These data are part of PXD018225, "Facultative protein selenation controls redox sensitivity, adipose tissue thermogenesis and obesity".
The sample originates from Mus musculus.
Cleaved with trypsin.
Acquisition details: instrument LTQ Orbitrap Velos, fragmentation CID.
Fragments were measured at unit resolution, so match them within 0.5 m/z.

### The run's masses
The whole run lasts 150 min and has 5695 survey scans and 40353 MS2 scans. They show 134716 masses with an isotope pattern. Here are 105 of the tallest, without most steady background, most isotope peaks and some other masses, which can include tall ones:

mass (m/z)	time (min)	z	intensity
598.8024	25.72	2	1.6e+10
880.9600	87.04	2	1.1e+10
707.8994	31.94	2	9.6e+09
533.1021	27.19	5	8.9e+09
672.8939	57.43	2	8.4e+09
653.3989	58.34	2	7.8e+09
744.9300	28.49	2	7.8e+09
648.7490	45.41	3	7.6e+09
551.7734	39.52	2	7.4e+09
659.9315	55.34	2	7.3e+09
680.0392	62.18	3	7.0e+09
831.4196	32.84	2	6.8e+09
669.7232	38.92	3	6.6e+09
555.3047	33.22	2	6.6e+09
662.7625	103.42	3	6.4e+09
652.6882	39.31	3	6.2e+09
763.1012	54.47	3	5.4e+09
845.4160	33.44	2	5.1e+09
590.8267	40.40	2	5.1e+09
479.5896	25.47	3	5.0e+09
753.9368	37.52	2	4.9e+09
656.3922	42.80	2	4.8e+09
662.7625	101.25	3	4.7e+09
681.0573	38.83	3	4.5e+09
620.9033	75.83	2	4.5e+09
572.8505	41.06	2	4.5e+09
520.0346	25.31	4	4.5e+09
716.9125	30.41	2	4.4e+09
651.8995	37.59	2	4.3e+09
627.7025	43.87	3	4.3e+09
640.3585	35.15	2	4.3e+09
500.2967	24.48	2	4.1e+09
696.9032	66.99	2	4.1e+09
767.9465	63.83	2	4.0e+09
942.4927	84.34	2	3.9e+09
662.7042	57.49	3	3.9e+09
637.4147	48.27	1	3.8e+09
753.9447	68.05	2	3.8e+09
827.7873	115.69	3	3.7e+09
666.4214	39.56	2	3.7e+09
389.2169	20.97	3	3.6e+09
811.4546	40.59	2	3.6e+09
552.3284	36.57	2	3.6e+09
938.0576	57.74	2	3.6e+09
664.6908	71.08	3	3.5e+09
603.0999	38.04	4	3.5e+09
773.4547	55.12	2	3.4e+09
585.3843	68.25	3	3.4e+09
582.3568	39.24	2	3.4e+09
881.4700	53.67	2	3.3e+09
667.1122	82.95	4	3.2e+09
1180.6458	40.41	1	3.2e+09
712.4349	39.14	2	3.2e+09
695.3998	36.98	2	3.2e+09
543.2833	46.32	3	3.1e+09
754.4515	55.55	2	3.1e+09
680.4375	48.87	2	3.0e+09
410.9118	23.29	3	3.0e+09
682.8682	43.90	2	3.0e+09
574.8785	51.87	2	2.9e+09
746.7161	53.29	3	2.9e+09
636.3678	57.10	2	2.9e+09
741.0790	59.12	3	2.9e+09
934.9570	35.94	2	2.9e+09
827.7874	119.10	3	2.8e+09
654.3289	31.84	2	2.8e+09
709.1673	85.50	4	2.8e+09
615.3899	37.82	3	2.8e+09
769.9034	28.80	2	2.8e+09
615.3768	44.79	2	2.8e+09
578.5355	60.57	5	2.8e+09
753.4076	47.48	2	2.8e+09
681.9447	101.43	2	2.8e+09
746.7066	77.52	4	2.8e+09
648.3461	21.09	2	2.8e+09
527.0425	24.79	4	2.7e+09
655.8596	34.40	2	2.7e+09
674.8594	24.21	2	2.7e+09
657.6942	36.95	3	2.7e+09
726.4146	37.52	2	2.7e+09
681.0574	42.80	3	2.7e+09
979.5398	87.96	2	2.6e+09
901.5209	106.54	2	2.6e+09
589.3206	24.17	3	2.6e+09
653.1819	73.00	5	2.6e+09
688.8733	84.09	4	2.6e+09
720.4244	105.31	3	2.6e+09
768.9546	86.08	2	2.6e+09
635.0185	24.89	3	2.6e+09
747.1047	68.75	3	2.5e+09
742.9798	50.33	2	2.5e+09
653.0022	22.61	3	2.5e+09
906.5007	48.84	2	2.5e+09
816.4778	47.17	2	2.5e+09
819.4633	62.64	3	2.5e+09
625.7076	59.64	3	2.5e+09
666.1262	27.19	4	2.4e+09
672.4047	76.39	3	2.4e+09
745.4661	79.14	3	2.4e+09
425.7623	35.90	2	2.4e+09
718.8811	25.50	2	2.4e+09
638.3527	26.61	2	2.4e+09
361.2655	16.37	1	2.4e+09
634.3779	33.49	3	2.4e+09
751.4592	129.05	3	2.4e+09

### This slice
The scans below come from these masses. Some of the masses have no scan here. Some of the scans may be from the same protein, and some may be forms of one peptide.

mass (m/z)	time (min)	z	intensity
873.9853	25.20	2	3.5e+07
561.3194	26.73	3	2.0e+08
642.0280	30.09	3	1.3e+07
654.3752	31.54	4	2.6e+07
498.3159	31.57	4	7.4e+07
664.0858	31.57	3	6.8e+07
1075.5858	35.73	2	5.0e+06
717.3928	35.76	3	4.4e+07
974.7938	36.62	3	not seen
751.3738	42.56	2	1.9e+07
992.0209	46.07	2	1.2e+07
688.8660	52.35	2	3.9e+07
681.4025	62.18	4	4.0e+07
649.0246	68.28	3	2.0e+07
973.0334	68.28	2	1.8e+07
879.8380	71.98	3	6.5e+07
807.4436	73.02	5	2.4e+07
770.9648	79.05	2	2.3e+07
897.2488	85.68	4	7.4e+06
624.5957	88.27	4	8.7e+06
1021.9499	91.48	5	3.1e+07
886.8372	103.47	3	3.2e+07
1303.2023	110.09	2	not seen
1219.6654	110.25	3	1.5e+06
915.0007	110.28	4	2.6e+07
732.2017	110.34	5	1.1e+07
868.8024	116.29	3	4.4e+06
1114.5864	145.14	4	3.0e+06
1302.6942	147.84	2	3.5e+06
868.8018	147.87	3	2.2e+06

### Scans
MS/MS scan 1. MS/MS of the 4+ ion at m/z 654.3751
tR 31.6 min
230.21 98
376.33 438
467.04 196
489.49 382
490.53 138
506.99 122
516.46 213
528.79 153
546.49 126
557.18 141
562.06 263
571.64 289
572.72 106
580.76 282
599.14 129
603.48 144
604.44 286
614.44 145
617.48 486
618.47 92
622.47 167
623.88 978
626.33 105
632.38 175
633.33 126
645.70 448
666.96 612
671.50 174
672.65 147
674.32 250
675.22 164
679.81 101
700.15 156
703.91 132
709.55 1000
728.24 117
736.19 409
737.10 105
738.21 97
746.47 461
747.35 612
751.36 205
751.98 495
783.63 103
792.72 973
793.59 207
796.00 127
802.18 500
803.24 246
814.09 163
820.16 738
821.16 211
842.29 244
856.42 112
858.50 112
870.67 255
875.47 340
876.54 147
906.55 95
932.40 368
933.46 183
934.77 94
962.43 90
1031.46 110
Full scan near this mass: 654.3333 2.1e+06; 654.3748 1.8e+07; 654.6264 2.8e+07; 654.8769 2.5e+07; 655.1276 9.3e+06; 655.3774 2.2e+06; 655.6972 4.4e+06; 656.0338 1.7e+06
Peak assignments:
376.33,y1
489.49,y2
617.48,y3
746.47,y4
875.47,y5
736.19,y8++
792.72,y9++
842.29,y10++
906.55,y11++
546.49,b3
603.48,b4
674.32,b5
932.40,b7
1031.46,b8
516.46,b8++
751.36,b10++
802.18,b11++
870.67,b12++
623.88,b13+++
666.96,b14+++
709.55,b15+++
747.35,b16+++
858.50,y5-NH3
490.53,y2 M+1
618.47,y3 M+1
876.54,y5 M+1
933.46,b7 M+1
Best match: (tmt)-STQGAEEVLK(tmt)THEEQLK(tmt)
Estimated confidence: 99%
Other possibilities: -

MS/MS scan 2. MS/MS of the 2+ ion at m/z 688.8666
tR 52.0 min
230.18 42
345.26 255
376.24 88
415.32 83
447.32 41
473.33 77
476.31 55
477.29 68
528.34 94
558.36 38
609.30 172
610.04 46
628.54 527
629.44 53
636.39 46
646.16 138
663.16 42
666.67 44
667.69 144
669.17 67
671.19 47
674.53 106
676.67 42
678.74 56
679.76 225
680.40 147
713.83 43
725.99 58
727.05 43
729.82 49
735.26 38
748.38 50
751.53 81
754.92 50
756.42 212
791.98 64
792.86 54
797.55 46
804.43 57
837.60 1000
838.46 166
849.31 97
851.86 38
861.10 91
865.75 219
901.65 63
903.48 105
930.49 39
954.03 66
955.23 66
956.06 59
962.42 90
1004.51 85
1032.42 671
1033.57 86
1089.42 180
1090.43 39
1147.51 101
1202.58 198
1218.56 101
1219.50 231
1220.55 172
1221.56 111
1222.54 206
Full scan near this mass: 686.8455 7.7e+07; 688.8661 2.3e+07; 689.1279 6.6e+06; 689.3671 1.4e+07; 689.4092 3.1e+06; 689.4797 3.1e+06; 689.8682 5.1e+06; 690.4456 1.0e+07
Peak assignments:
345.26,y3
849.31,y6
962.42,y7
415.32,b2
528.34,b3
756.42,b4
903.48,b5
1032.42,b6
1089.42,b7
1202.58,b8
1004.51,a6
679.76,parent-H2O++
1033.57,b6 M+1
Best match: (tmt)-GQLC(nem)FEGLR
Estimated confidence: 99%
Other possibilities: -

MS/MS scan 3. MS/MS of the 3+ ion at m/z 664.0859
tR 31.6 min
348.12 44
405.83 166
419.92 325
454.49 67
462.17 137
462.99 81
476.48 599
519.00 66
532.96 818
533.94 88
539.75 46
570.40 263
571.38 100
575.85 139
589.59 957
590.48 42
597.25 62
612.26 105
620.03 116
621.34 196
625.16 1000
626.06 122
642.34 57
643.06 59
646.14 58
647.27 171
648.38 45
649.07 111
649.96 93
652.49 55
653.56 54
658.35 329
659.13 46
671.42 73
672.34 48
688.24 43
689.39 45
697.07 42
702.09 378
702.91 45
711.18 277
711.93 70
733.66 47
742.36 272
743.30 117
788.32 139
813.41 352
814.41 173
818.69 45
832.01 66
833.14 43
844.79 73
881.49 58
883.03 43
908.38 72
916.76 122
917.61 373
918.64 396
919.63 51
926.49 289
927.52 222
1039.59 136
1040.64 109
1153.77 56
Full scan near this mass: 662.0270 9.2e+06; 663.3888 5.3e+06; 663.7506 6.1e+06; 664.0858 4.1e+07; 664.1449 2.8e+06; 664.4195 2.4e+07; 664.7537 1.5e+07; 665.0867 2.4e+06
Peak assignments:
570.40,y6
671.42,y7
742.36,y8
813.41,y9
926.49,y10
1039.59,y11
419.92,b4++
476.48,b5++
532.96,b6++
589.59,b7++
625.16,b8++
711.18,b10++
788.32,b12++
702.09,b10-H2O++
658.35,parent-H2O+++
571.38,y6 M+1
743.30,y8 M+1
814.41,y9 M+1
1040.64,y11 M+1
Best match: (tmt)-GK(tmt)GHLLLAATPGLAGR
Estimated confidence: 99%
Other possibilities: -

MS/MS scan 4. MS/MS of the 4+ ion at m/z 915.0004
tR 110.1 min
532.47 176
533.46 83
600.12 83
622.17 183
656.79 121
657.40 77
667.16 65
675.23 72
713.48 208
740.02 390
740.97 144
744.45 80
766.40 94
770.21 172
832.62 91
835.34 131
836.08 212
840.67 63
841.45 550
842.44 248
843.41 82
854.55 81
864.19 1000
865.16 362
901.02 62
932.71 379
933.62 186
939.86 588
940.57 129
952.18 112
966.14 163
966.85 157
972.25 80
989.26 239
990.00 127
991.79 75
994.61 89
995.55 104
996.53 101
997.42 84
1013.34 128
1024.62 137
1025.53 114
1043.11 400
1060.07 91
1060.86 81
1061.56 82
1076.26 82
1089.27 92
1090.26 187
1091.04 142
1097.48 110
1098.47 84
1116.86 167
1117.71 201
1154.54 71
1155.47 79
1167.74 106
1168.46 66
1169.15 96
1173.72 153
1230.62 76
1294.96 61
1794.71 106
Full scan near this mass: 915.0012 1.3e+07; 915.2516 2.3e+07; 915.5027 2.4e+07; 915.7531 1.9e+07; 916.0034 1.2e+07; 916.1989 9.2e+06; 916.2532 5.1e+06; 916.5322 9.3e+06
Peak assignments:
532.47,y3
744.45,y5
841.45,y6
600.12,y7++
657.40,y8++
713.48,y9++
770.21,y10++
864.19,y12++
932.71,y13++
622.17,y13+++
989.26,y14++
1024.62,y15++
1090.26,y16++
854.55,y20+++
1097.48,b6
1154.54,b7
740.02,b10++
966.14,b14++
994.61,b15++
1060.07,b16++
1116.86,b17++
939.86,b20+++
1294.96,y8-H2O
835.34,y19+++ or y11++
533.46,y3 M+1
842.44,y6 M+1
1098.47,b6 M+1
Best match: (tmt)-YVEC(nem)FTGPNIMALHGMLINK(tmt)PPDVGK(tmt)
Estimated confidence: 99%
Other possibilities: -

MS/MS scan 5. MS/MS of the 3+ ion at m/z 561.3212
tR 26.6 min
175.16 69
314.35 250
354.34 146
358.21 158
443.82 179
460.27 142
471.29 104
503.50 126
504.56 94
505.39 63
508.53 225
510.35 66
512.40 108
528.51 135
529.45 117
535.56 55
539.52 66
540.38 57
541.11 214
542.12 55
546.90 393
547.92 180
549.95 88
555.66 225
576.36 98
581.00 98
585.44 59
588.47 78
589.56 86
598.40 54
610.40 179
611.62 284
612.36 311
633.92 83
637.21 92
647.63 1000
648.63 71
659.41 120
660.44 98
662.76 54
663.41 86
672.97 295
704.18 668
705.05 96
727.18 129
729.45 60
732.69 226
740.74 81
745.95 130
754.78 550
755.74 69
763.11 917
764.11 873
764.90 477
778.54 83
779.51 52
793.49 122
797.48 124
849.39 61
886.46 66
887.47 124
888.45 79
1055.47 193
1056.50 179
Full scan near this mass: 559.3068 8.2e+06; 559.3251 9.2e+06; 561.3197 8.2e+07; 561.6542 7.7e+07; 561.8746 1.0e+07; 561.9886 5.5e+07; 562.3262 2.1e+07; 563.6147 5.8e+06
Peak assignments:
175.16,y1
460.27,y4
588.47,y5
659.41,y6
887.47,y7
1055.47,y9
528.51,y9++
662.76,y11++
358.21,b1
471.29,b2
314.35,b3++
512.40,b6++
647.63,b9++
704.18,b10++
754.78,b11++
610.40,b3-NH3
778.54,b5-NH3
503.50,b6-H2O++
555.66,parent-H2O+++
779.51,b5-NH3 M+1
888.45,y7 M+1
Best match: (tmt)-QLRPAC(nem)AQALTR
Estimated confidence: 99%
Other possibilities: -

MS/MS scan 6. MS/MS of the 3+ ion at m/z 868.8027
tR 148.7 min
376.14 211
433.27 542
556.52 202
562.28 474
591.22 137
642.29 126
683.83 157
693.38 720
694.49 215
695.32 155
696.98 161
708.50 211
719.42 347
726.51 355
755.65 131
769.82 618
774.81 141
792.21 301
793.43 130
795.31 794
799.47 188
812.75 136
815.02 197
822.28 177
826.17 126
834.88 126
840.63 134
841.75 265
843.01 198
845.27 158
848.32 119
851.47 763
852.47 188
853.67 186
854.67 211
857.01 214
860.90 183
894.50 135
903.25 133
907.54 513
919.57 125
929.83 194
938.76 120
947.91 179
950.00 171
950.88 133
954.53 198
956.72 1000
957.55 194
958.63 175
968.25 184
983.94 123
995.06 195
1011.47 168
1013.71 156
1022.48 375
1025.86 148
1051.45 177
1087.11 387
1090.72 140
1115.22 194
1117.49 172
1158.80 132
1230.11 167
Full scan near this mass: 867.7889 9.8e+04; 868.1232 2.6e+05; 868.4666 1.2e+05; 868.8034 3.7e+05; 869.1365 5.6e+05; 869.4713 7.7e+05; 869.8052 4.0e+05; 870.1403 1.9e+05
Peak assignments:
376.14,y1
433.27,y2
562.28,y3
693.38,y4
792.21,y5
826.17,y13++
726.51,b6
954.53,b8
1011.47,b9
822.28,b14++
956.72,b17++
1022.48,b18++
1115.22,b20++ or y19-H2O++
694.49,y4 M+1
Best match: (tmt)-GAVVGIDLGTTNSC(nem)VAVMEGK(tmt)
Estimated confidence: 99%
Other possibilities: -

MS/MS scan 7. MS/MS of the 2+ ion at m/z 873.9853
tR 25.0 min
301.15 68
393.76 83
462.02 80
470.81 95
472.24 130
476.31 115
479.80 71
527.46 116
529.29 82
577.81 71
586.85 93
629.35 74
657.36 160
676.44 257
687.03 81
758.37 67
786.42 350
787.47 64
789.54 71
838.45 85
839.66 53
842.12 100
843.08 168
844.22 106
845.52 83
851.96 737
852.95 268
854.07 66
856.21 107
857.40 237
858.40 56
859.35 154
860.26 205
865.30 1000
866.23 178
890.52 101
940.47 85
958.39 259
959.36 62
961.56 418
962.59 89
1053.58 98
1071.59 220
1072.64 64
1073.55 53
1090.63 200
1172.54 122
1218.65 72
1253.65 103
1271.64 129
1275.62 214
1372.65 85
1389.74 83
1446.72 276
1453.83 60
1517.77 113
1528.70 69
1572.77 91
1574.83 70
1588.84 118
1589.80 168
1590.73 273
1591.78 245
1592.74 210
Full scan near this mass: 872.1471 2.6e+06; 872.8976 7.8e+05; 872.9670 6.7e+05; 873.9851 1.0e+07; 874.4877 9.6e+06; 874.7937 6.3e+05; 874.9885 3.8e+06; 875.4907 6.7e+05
Peak assignments:
476.31,y4
676.44,y6
789.54,y7
890.52,y8
961.56,y9
1090.63,y10
1218.65,y11
1275.62,y12
1389.74,y13
1446.72,y14
301.15,b1
472.24,b3
529.29,b4
657.36,b5
786.42,b6
857.40,b7
958.39,b8
1071.59,b9
1172.54,b10
1271.64,b11
1372.65,b12
1572.77,b14
940.47,b8-H2O
1053.58,b9-H2O
1253.65,b11-H2O
1453.83,b13-H2O
629.35,a5
758.37,a6
865.30,parent-H2O++
787.47,b6 M+1
858.40,b7 M+1
959.36,b8 M+1
962.59,y9 M+1
Best match: (tmt)-AGNGQEATITVTVTR
Estimated confidence: 99%
Other possibilities: -

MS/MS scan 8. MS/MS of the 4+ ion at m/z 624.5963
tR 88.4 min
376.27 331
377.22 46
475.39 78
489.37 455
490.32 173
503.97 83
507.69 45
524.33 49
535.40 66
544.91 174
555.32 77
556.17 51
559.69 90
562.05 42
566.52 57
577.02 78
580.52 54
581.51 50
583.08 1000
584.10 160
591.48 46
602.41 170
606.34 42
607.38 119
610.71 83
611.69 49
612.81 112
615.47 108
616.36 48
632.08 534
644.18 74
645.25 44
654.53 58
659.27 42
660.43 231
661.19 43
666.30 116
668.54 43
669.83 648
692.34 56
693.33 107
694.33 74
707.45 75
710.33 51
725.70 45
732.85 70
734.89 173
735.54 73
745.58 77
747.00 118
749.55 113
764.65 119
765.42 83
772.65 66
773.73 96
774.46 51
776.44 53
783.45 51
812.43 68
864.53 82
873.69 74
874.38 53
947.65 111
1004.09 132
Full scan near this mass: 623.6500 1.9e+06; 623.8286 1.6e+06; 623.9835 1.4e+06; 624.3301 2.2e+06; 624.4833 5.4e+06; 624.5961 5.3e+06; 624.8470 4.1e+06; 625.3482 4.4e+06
Peak assignments:
376.27,y1
489.37,y2
602.41,y3
749.55,y4
864.53,y5
745.58,y10++
773.73,y11++
812.43,b5
503.97,b7++
666.30,b10++
734.89,b11++
544.91,b12+++
1004.09,b15++
669.83,b15+++
583.08,b13+++ or y7++
947.65,b14++ or y13-H2O++
377.22,y1 M+1
490.32,y2 M+1
Best match: (tmt)-ALAVC(nem)HGPLDHYDFLIK(tmt)
Estimated confidence: 99%
Other possibilities: -

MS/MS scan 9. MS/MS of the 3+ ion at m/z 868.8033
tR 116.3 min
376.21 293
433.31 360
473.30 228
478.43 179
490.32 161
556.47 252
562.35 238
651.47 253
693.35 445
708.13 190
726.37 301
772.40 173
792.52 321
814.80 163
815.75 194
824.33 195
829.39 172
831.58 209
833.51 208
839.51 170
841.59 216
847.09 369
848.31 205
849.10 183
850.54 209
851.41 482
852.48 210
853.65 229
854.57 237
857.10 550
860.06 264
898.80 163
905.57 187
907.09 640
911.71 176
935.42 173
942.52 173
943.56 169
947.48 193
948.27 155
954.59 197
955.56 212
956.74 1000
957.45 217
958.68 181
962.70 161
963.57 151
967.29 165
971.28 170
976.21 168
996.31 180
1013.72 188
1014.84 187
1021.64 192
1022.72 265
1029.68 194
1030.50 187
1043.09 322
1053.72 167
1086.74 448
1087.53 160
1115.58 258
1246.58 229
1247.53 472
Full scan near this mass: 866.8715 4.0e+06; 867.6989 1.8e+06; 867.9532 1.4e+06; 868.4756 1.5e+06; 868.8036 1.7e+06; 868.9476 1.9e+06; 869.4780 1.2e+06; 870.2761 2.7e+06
The same precursor as scan 6, but 32 min earlier. Recurring here: that scan's b6, b8, b17++, y1, y2, y3, y4 and y5.
Peak assignments:
376.21,y1
433.31,y2
562.35,y3
693.35,y4
792.52,y5
962.70,y7
556.47,b4
726.37,b6
841.59,b7
954.59,b8
708.13,b13++
907.09,b16++
956.74,b17++
1086.74,b19++
Best match: (tmt)-GAVVGIDLGTTNSC(nem)VAVMEGK(tmt)
Estimated confidence: 99%
Other possibilities: -

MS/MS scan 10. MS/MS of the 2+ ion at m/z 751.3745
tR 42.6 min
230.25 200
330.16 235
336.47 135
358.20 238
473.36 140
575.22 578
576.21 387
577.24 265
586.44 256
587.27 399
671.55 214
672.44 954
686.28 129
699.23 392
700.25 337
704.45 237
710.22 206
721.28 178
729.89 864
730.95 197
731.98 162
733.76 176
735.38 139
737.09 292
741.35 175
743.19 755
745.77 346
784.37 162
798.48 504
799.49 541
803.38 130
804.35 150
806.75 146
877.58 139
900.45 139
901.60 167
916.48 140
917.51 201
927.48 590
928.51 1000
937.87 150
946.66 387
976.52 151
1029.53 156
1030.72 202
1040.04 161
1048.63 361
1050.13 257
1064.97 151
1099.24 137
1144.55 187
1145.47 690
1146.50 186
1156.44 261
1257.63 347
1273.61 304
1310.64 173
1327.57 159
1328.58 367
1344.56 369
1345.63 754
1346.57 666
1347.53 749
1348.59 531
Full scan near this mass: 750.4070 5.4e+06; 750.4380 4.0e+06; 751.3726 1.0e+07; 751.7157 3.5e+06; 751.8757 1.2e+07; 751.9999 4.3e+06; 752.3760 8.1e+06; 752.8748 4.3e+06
Peak assignments:
575.22,y4
704.45,y5
803.38,y6
916.48,y7
1144.55,y8
358.20,b1
586.44,b2
699.23,b3
798.48,b4
927.48,b5
1327.57,b8
686.28,y5-H2O
1310.64,b8-NH3
671.55,a3
330.16,a1 or y3-NH3
743.19,parent-NH3++
Best match: (tmt)-QC(nem)IVEC(nem)TAR
Estimated confidence: 99%
Other possibilities: -

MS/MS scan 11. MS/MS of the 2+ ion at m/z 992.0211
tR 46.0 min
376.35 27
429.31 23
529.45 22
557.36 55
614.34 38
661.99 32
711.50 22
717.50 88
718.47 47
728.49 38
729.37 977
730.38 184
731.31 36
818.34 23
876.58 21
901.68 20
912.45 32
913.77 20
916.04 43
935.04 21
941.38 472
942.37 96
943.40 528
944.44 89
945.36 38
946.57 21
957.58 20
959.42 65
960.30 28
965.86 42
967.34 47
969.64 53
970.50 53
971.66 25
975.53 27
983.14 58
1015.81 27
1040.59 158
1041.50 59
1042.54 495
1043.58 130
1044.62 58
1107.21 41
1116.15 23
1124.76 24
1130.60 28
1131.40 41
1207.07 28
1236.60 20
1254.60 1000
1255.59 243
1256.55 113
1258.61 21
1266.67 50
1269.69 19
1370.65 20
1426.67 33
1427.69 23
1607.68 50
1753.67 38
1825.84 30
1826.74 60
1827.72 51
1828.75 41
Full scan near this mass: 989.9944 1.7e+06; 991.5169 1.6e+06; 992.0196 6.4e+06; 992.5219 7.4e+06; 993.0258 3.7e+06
Peak assignments:
376.35,y1
717.50,y3
943.40,y5
1042.54,y6
1254.60,y8
1426.67,y10
429.31,b3
557.36,b4
614.34,b5
729.37,b6
941.38,b8
1040.59,b9
1266.67,b11
1236.60,y8-H2O
711.50,b6-H2O
529.45,a4
983.14,parent-H2O++
718.47,y3 M+1
730.38,b6 M+1
942.37,b8 M+1
944.44,y5 M+1
1041.50,b9 M+1
1043.58,y6 M+1
1255.59,y8 M+1
1427.69,y10 M+1
Best match: (tmt)-AGAQGDPDVPEC(nem)LK(tmt)
Estimated confidence: 99%
Other possibilities: -

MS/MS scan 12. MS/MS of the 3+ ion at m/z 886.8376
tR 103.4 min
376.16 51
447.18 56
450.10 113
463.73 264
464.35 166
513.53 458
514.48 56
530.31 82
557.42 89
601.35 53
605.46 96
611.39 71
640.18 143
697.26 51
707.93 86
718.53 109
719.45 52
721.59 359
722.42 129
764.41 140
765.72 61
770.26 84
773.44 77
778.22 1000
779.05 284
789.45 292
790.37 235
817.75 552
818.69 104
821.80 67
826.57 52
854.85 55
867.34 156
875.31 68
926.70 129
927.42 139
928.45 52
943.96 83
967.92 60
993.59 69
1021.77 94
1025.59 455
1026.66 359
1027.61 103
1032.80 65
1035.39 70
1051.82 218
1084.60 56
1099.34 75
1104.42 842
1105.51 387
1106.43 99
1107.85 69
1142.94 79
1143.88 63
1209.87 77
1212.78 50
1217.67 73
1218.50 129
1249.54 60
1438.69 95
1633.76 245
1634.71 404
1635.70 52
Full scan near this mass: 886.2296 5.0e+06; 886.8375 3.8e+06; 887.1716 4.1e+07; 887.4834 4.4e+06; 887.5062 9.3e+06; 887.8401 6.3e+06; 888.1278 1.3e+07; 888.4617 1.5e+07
Peak assignments:
557.42,y5
773.44,y7
1104.42,y10
1217.67,y11
1633.76,y15
817.75,y15++
867.34,y16++
605.46,b3
718.53,b4
789.45,b5
463.73,b6++
1025.59,b7
513.53,b7++
611.39,b9++
640.18,b10++
721.59,b11++
778.22,b12++
943.96,b15++
1051.82,b17++
926.70,b6 or y17-H2O++
1026.66,b7 M+1
1105.51,y10 M+1
Best match: (tmt)-VYIIAHVPVGYLPYATDTPAIR
Estimated confidence: 99%
Other possibilities: -

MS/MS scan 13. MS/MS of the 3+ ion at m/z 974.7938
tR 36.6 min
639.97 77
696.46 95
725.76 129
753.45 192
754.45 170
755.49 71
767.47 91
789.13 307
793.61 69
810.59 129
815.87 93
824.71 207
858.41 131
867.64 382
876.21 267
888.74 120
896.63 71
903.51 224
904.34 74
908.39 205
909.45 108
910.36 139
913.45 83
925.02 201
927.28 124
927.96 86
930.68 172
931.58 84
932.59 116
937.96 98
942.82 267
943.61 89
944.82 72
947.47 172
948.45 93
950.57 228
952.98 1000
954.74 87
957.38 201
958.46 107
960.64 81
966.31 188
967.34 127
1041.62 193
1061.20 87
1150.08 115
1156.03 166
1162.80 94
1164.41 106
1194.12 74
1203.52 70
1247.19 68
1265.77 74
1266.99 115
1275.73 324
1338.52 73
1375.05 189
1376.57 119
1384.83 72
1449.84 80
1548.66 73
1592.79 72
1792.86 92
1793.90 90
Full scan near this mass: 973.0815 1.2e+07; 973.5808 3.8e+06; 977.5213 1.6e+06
Peak assignments: no assignments
Best match: unassigned

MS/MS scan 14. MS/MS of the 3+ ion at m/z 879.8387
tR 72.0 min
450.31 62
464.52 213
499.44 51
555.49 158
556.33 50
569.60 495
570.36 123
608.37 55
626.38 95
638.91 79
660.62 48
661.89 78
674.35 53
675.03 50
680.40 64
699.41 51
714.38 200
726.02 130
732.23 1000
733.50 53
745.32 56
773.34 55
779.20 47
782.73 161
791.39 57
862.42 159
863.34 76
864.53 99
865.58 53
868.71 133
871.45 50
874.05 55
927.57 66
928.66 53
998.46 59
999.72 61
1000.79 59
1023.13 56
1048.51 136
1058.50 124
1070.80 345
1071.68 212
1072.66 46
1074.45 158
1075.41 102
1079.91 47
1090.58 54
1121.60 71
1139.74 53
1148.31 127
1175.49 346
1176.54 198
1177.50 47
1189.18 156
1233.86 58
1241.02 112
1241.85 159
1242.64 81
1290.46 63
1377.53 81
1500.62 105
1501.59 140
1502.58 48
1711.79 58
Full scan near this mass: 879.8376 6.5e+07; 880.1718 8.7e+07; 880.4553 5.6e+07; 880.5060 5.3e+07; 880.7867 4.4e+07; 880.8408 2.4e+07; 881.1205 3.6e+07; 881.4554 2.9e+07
Peak assignments:
791.39,y7
862.42,y8
1074.45,y10
1175.49,y11
1290.46,y12
1500.62,y14
1148.31,y20++
499.44,b3
927.57,b5
464.52,b5++
569.60,b7++
674.35,b9++
732.23,b10++
782.73,b11++
773.34,y7-H2O
1023.13,b16-H2O++
863.34,y8 M+1
1075.41,y10 M+1
1176.54,y11 M+1
Best match: (tmt)-IGVAK(tmt)PLPIDTPDAESIAESR
Estimated confidence: 99%
Other possibilities: -

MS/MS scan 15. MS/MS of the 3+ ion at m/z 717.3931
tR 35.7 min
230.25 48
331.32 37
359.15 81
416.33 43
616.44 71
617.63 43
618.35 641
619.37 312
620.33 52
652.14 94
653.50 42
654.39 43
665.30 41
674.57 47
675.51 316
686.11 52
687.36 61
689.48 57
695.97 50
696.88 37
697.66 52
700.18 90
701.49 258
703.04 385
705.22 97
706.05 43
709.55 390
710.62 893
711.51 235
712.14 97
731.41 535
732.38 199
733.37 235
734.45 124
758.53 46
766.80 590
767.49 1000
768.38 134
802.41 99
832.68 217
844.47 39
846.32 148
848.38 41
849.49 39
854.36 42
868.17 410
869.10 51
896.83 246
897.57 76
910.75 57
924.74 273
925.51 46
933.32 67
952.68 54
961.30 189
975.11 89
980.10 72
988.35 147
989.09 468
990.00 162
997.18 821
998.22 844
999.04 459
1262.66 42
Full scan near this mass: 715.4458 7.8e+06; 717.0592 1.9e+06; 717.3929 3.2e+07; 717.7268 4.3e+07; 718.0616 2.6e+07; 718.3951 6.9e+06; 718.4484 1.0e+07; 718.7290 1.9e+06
Peak assignments:
416.33,y3
618.35,y5
733.37,y6
848.38,y7
710.62,y10++
846.32,y13++
896.83,y14++
359.15,b1
616.44,b4
731.41,b5
844.47,b6
652.14,b8++
709.55,b9++
766.80,b10++
832.68,b11++
868.17,b12++
924.74,b13++
988.35,b14++
331.32,a1
619.37,y5 M+1
732.38,b5 M+1
734.45,y6 M+1
Best match: (tmt)-ETGVDLTK(tmt)DN(deam)MALQR
Estimated confidence: 98%
Other possibilities: -

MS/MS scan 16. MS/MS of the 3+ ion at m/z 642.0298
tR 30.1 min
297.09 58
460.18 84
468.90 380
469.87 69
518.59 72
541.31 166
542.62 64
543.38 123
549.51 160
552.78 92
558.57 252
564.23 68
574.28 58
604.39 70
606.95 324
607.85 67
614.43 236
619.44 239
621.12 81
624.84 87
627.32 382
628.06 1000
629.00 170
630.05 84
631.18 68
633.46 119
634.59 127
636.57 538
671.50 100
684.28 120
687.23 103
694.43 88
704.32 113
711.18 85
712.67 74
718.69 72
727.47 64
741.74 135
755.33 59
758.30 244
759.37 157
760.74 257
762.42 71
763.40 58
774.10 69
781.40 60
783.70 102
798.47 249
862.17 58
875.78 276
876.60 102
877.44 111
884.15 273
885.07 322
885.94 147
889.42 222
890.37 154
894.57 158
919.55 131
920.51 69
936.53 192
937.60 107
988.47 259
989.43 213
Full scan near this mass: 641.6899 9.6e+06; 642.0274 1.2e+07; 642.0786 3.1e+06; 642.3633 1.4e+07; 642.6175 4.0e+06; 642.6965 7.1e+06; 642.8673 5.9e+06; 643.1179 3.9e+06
Peak assignments:
541.31,y4
936.53,y8
468.90,y8++
619.44,y11++
783.70,y14++
687.23,b4
758.30,b5
889.42,b6
988.47,b7
543.38,b8++
606.95,b9++
875.78,b14++
694.43,y6-NH3
919.55,y8-NH3
460.18,a2
890.37,b6 M+1
920.51,y8-NH3 M+1
937.60,y8 M+1
Best match: (tmt)-EEQAAMVPQAVPLRR
Estimated confidence: 99%
Other possibilities: -

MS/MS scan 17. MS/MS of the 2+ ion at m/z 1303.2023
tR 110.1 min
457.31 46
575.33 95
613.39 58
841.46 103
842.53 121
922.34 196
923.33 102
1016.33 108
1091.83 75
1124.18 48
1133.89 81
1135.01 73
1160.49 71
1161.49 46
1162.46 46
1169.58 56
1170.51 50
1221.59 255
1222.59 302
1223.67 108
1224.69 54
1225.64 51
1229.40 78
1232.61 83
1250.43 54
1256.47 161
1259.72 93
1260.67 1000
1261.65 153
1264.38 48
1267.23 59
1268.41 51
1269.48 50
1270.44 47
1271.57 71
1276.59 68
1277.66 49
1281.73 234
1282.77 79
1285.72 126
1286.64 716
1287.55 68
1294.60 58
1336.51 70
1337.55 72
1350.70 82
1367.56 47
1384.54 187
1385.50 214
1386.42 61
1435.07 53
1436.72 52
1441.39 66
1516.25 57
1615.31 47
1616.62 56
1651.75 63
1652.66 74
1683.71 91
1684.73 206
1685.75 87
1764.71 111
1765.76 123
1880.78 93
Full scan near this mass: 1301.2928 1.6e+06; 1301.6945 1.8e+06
Peak assignments:
1124.18,y19++
457.31,b3
613.39,b5
841.46,b7
1259.72,y9-H2O
1260.67,y9-NH3
1261.65,y9-NH3 M+1
Best match: (tmt)-GAVVGIDLGTTNSC(nem)VAVMEGK(tmt) with an M+1 precursor
Estimated confidence: 55%
Other possibilities: -

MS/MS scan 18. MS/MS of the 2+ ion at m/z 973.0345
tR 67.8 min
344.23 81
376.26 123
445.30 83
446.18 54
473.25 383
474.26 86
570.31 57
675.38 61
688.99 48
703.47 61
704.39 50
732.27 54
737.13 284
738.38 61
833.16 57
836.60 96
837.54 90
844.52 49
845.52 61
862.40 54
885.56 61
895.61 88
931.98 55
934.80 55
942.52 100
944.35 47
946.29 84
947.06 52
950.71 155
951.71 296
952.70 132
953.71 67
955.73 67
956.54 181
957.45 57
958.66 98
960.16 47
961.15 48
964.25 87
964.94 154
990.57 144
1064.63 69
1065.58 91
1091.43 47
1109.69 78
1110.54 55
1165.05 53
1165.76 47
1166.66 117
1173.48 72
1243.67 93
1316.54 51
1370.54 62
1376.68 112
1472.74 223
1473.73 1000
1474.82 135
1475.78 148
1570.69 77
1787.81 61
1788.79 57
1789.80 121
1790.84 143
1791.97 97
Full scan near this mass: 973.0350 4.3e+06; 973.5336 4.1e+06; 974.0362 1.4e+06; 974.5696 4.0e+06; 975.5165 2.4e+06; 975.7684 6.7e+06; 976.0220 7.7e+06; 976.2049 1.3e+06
Peak assignments:
376.26,y1
836.60,y5
1064.63,y6
1165.76,y7
1472.74,y10
737.13,y10++
344.23,b1
473.25,b2
570.31,b3
1109.69,b7
1091.43,b7-H2O
445.30,a2
964.25,parent-H2O++
964.94,parent-NH3++
474.26,b2 M+1
1110.54,b7 M+1
Best match: (tmt)-NEPPLTC(nem)PYSLK(tmt)
Estimated confidence: 99%
Other possibilities: -

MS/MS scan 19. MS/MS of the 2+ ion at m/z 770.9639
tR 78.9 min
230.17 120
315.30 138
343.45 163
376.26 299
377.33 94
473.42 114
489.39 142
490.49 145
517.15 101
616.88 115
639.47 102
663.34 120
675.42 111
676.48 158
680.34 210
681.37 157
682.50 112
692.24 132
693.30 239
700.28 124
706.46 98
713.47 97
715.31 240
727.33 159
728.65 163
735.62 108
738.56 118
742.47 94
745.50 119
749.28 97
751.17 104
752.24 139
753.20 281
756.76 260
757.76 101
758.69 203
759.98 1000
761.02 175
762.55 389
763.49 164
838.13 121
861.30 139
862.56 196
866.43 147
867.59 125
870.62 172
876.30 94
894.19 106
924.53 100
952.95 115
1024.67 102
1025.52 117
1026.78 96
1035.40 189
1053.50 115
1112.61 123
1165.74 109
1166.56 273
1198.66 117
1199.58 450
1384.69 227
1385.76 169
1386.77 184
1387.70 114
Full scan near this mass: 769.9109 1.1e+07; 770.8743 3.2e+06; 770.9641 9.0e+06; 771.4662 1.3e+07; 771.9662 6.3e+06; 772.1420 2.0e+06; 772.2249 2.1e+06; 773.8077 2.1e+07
Peak assignments:
376.26,y1
489.39,y2
675.42,y3
1024.67,y6
1198.66,y8
680.34,b4
866.43,b6
1165.74,b8
315.30,a1
377.33,y1 M+1
Best match: (tmt)-ISSYVSWIK(tmt)
Estimated confidence: 99%
Other possibilities: -

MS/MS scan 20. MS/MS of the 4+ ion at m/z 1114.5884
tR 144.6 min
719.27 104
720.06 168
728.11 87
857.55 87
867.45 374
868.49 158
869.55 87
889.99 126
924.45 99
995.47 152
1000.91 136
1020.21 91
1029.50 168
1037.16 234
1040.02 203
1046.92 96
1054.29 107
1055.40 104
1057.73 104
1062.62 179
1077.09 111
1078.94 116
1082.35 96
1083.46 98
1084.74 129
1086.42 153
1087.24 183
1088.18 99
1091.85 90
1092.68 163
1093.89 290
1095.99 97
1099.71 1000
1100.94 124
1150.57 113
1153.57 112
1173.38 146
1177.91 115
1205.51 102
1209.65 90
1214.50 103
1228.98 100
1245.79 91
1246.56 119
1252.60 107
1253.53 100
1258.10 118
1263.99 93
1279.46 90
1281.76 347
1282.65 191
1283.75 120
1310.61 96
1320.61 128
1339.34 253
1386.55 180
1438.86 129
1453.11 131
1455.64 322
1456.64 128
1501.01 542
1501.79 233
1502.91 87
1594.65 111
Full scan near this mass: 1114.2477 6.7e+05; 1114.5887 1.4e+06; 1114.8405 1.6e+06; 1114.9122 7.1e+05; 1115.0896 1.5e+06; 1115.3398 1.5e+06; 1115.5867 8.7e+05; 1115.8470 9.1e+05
Peak assignments:
867.45,y8
995.47,y9
1153.57,y11
1252.60,y12
1281.76,y24++
1339.34,y25++
1501.01,y28++
1029.50,b7
1086.42,b8
1455.64,b12
868.49,y8 M+1
1253.53,y12 M+1
1456.64,b12 M+1
Best match: (tmt)-YTLSYTAGPQGSPLLDPDIQITGNNIMLVASQPALQGPER
Estimated confidence: 90%
Other possibilities: -

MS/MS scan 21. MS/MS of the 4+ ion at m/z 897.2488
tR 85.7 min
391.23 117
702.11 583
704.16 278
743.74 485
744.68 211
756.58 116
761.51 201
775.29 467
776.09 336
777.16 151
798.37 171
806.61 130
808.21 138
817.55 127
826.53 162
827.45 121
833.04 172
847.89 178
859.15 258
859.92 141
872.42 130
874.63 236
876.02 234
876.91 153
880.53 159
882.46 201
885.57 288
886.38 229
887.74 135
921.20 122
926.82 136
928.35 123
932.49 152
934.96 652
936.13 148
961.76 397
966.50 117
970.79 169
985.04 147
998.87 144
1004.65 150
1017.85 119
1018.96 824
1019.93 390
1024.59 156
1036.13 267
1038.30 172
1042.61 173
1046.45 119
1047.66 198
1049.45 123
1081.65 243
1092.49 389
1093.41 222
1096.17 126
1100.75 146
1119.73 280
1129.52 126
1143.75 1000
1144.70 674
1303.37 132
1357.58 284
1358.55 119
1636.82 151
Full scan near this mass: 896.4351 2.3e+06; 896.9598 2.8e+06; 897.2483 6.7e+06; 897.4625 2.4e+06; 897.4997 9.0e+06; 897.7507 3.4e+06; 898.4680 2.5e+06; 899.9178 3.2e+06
Peak assignments:
798.37,y6
1357.58,y11
934.96,y14++
970.79,y15++
1018.96,y16++
1092.49,y17++
1081.65,y24+++
704.16,b4
932.49,b6
702.11,b8++
775.29,b9++
743.74,b14+++
887.74,b18+++
961.76,y21+++ or y15-H2O++
1358.55,y11 M+1
Best match: (tmt)-DTEEVELK(tmt)FPAPGK(tmt)PGNYQYTVFLR
Estimated confidence: 99%
Other possibilities: -

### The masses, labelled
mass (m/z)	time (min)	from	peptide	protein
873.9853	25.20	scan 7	(tmt)-AGNGQEATITVTVTR	Hspg2
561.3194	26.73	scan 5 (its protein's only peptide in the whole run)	(tmt)-QLRPAC(nem)AQALTR	Rhot2 (rests on one peptide)
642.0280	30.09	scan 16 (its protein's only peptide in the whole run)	(tmt)-EEQAAMVPQAVPLRR	Zdhhc12 (rests on one peptide)
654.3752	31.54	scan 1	(tmt)-STQGAEEVLK(tmt)THEEQLK(tmt)	Plec
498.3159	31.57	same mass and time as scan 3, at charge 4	(tmt)-GK(tmt)GHLLLAATPGLAGR	Tapbp
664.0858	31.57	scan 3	(tmt)-GK(tmt)GHLLLAATPGLAGR	Tapbp
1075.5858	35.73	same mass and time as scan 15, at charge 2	(tmt)-ETGVDLTK(tmt)DN(deam)MALQR	Hspa9
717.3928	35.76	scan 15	(tmt)-ETGVDLTK(tmt)DN(deam)MALQR	Hspa9
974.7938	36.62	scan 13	unknown	-
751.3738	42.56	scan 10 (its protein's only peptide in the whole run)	(tmt)-QC(nem)IVEC(nem)TAR	Lyrm1 (rests on one peptide)
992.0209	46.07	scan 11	(tmt)-AGAQGDPDVPEC(nem)LK(tmt)	Ubr4
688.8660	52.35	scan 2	(tmt)-GQLC(nem)FEGLR	Plec
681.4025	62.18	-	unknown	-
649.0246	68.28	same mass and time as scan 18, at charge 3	(tmt)-NEPPLTC(nem)PYSLK(tmt)	Sec63
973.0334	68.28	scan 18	(tmt)-NEPPLTC(nem)PYSLK(tmt)	Sec63
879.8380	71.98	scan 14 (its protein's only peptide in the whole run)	(tmt)-IGVAK(tmt)PLPIDTPDAESIAESR	Mpdz (rests on one peptide)
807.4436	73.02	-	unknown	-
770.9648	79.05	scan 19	(tmt)-ISSYVSWIK(tmt)	Ubr4
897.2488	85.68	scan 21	(tmt)-DTEEVELK(tmt)FPAPGK(tmt)PGNYQYTVFLR	Sec63
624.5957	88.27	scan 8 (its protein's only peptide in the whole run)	(tmt)-ALAVC(nem)HGPLDHYDFLIK(tmt)	Afg1l (rests on one peptide)
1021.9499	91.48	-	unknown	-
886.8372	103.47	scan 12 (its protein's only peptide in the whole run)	(tmt)-VYIIAHVPVGYLPYATDTPAIR	Smpdl3a (rests on one peptide)
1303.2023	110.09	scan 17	(tmt)-GAVVGIDLGTTNSC(nem)VAVMEGK(tmt) with an M+1 precursor (uncertain)	Hspa9, if the peptide is right
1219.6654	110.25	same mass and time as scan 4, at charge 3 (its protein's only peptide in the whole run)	(tmt)-YVEC(nem)FTGPNIMALHGMLINK(tmt)PPDVGK(tmt)	Phyh (rests on one peptide)
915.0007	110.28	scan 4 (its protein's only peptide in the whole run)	(tmt)-YVEC(nem)FTGPNIMALHGMLINK(tmt)PPDVGK(tmt)	Phyh (rests on one peptide)
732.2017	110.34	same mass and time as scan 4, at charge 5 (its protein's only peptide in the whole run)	(tmt)-YVEC(nem)FTGPNIMALHGMLINK(tmt)PPDVGK(tmt)	Phyh (rests on one peptide)
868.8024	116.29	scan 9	(tmt)-GAVVGIDLGTTNSC(nem)VAVMEGK(tmt)	Hspa9
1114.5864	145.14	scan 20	(tmt)-YTLSYTAGPQGSPLLDPDIQITGNNIMLVASQPALQGPER	Hspg2
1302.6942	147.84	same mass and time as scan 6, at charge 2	(tmt)-GAVVGIDLGTTNSC(nem)VAVMEGK(tmt)	Hspa9
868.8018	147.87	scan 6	(tmt)-GAVVGIDLGTTNSC(nem)VAVMEGK(tmt)	Hspa9

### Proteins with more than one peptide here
- Scans 1 and 2: 2 peptides of Plectin (Plec, Q9QXS1). These scans cover residues 1242-1258 and 3114-3122 of its 4691 residues.
- Scans 6, 9 and 15: 2 peptides of Stress-70 protein, mitochondrial (Hspa9, P38647). These scans cover residues 53-73 and 293-307 of its 679 residues. Scan 17 may belong here too.
- Scans 7 and 20: 2 peptides of Basement membrane-specific heparan sulfate proteoglycan core protein (Hspg2, E9PZ16). These scans cover residues 1417-1456 and 2313-2327 of its 4383 residues.
- Scans 11 and 19: 2 peptides of E3 ubiquitin-protein ligase UBR4 (Ubr4, A2AN08). These scans cover residues 768-781 and 1047-1055 of its 5180 residues.
- Scans 18 and 21: 2 peptides of Translocation protein SEC63 homolog (Sec63, Q8VHE0). These scans cover residues 289-300 and 675-699 of its 760 residues.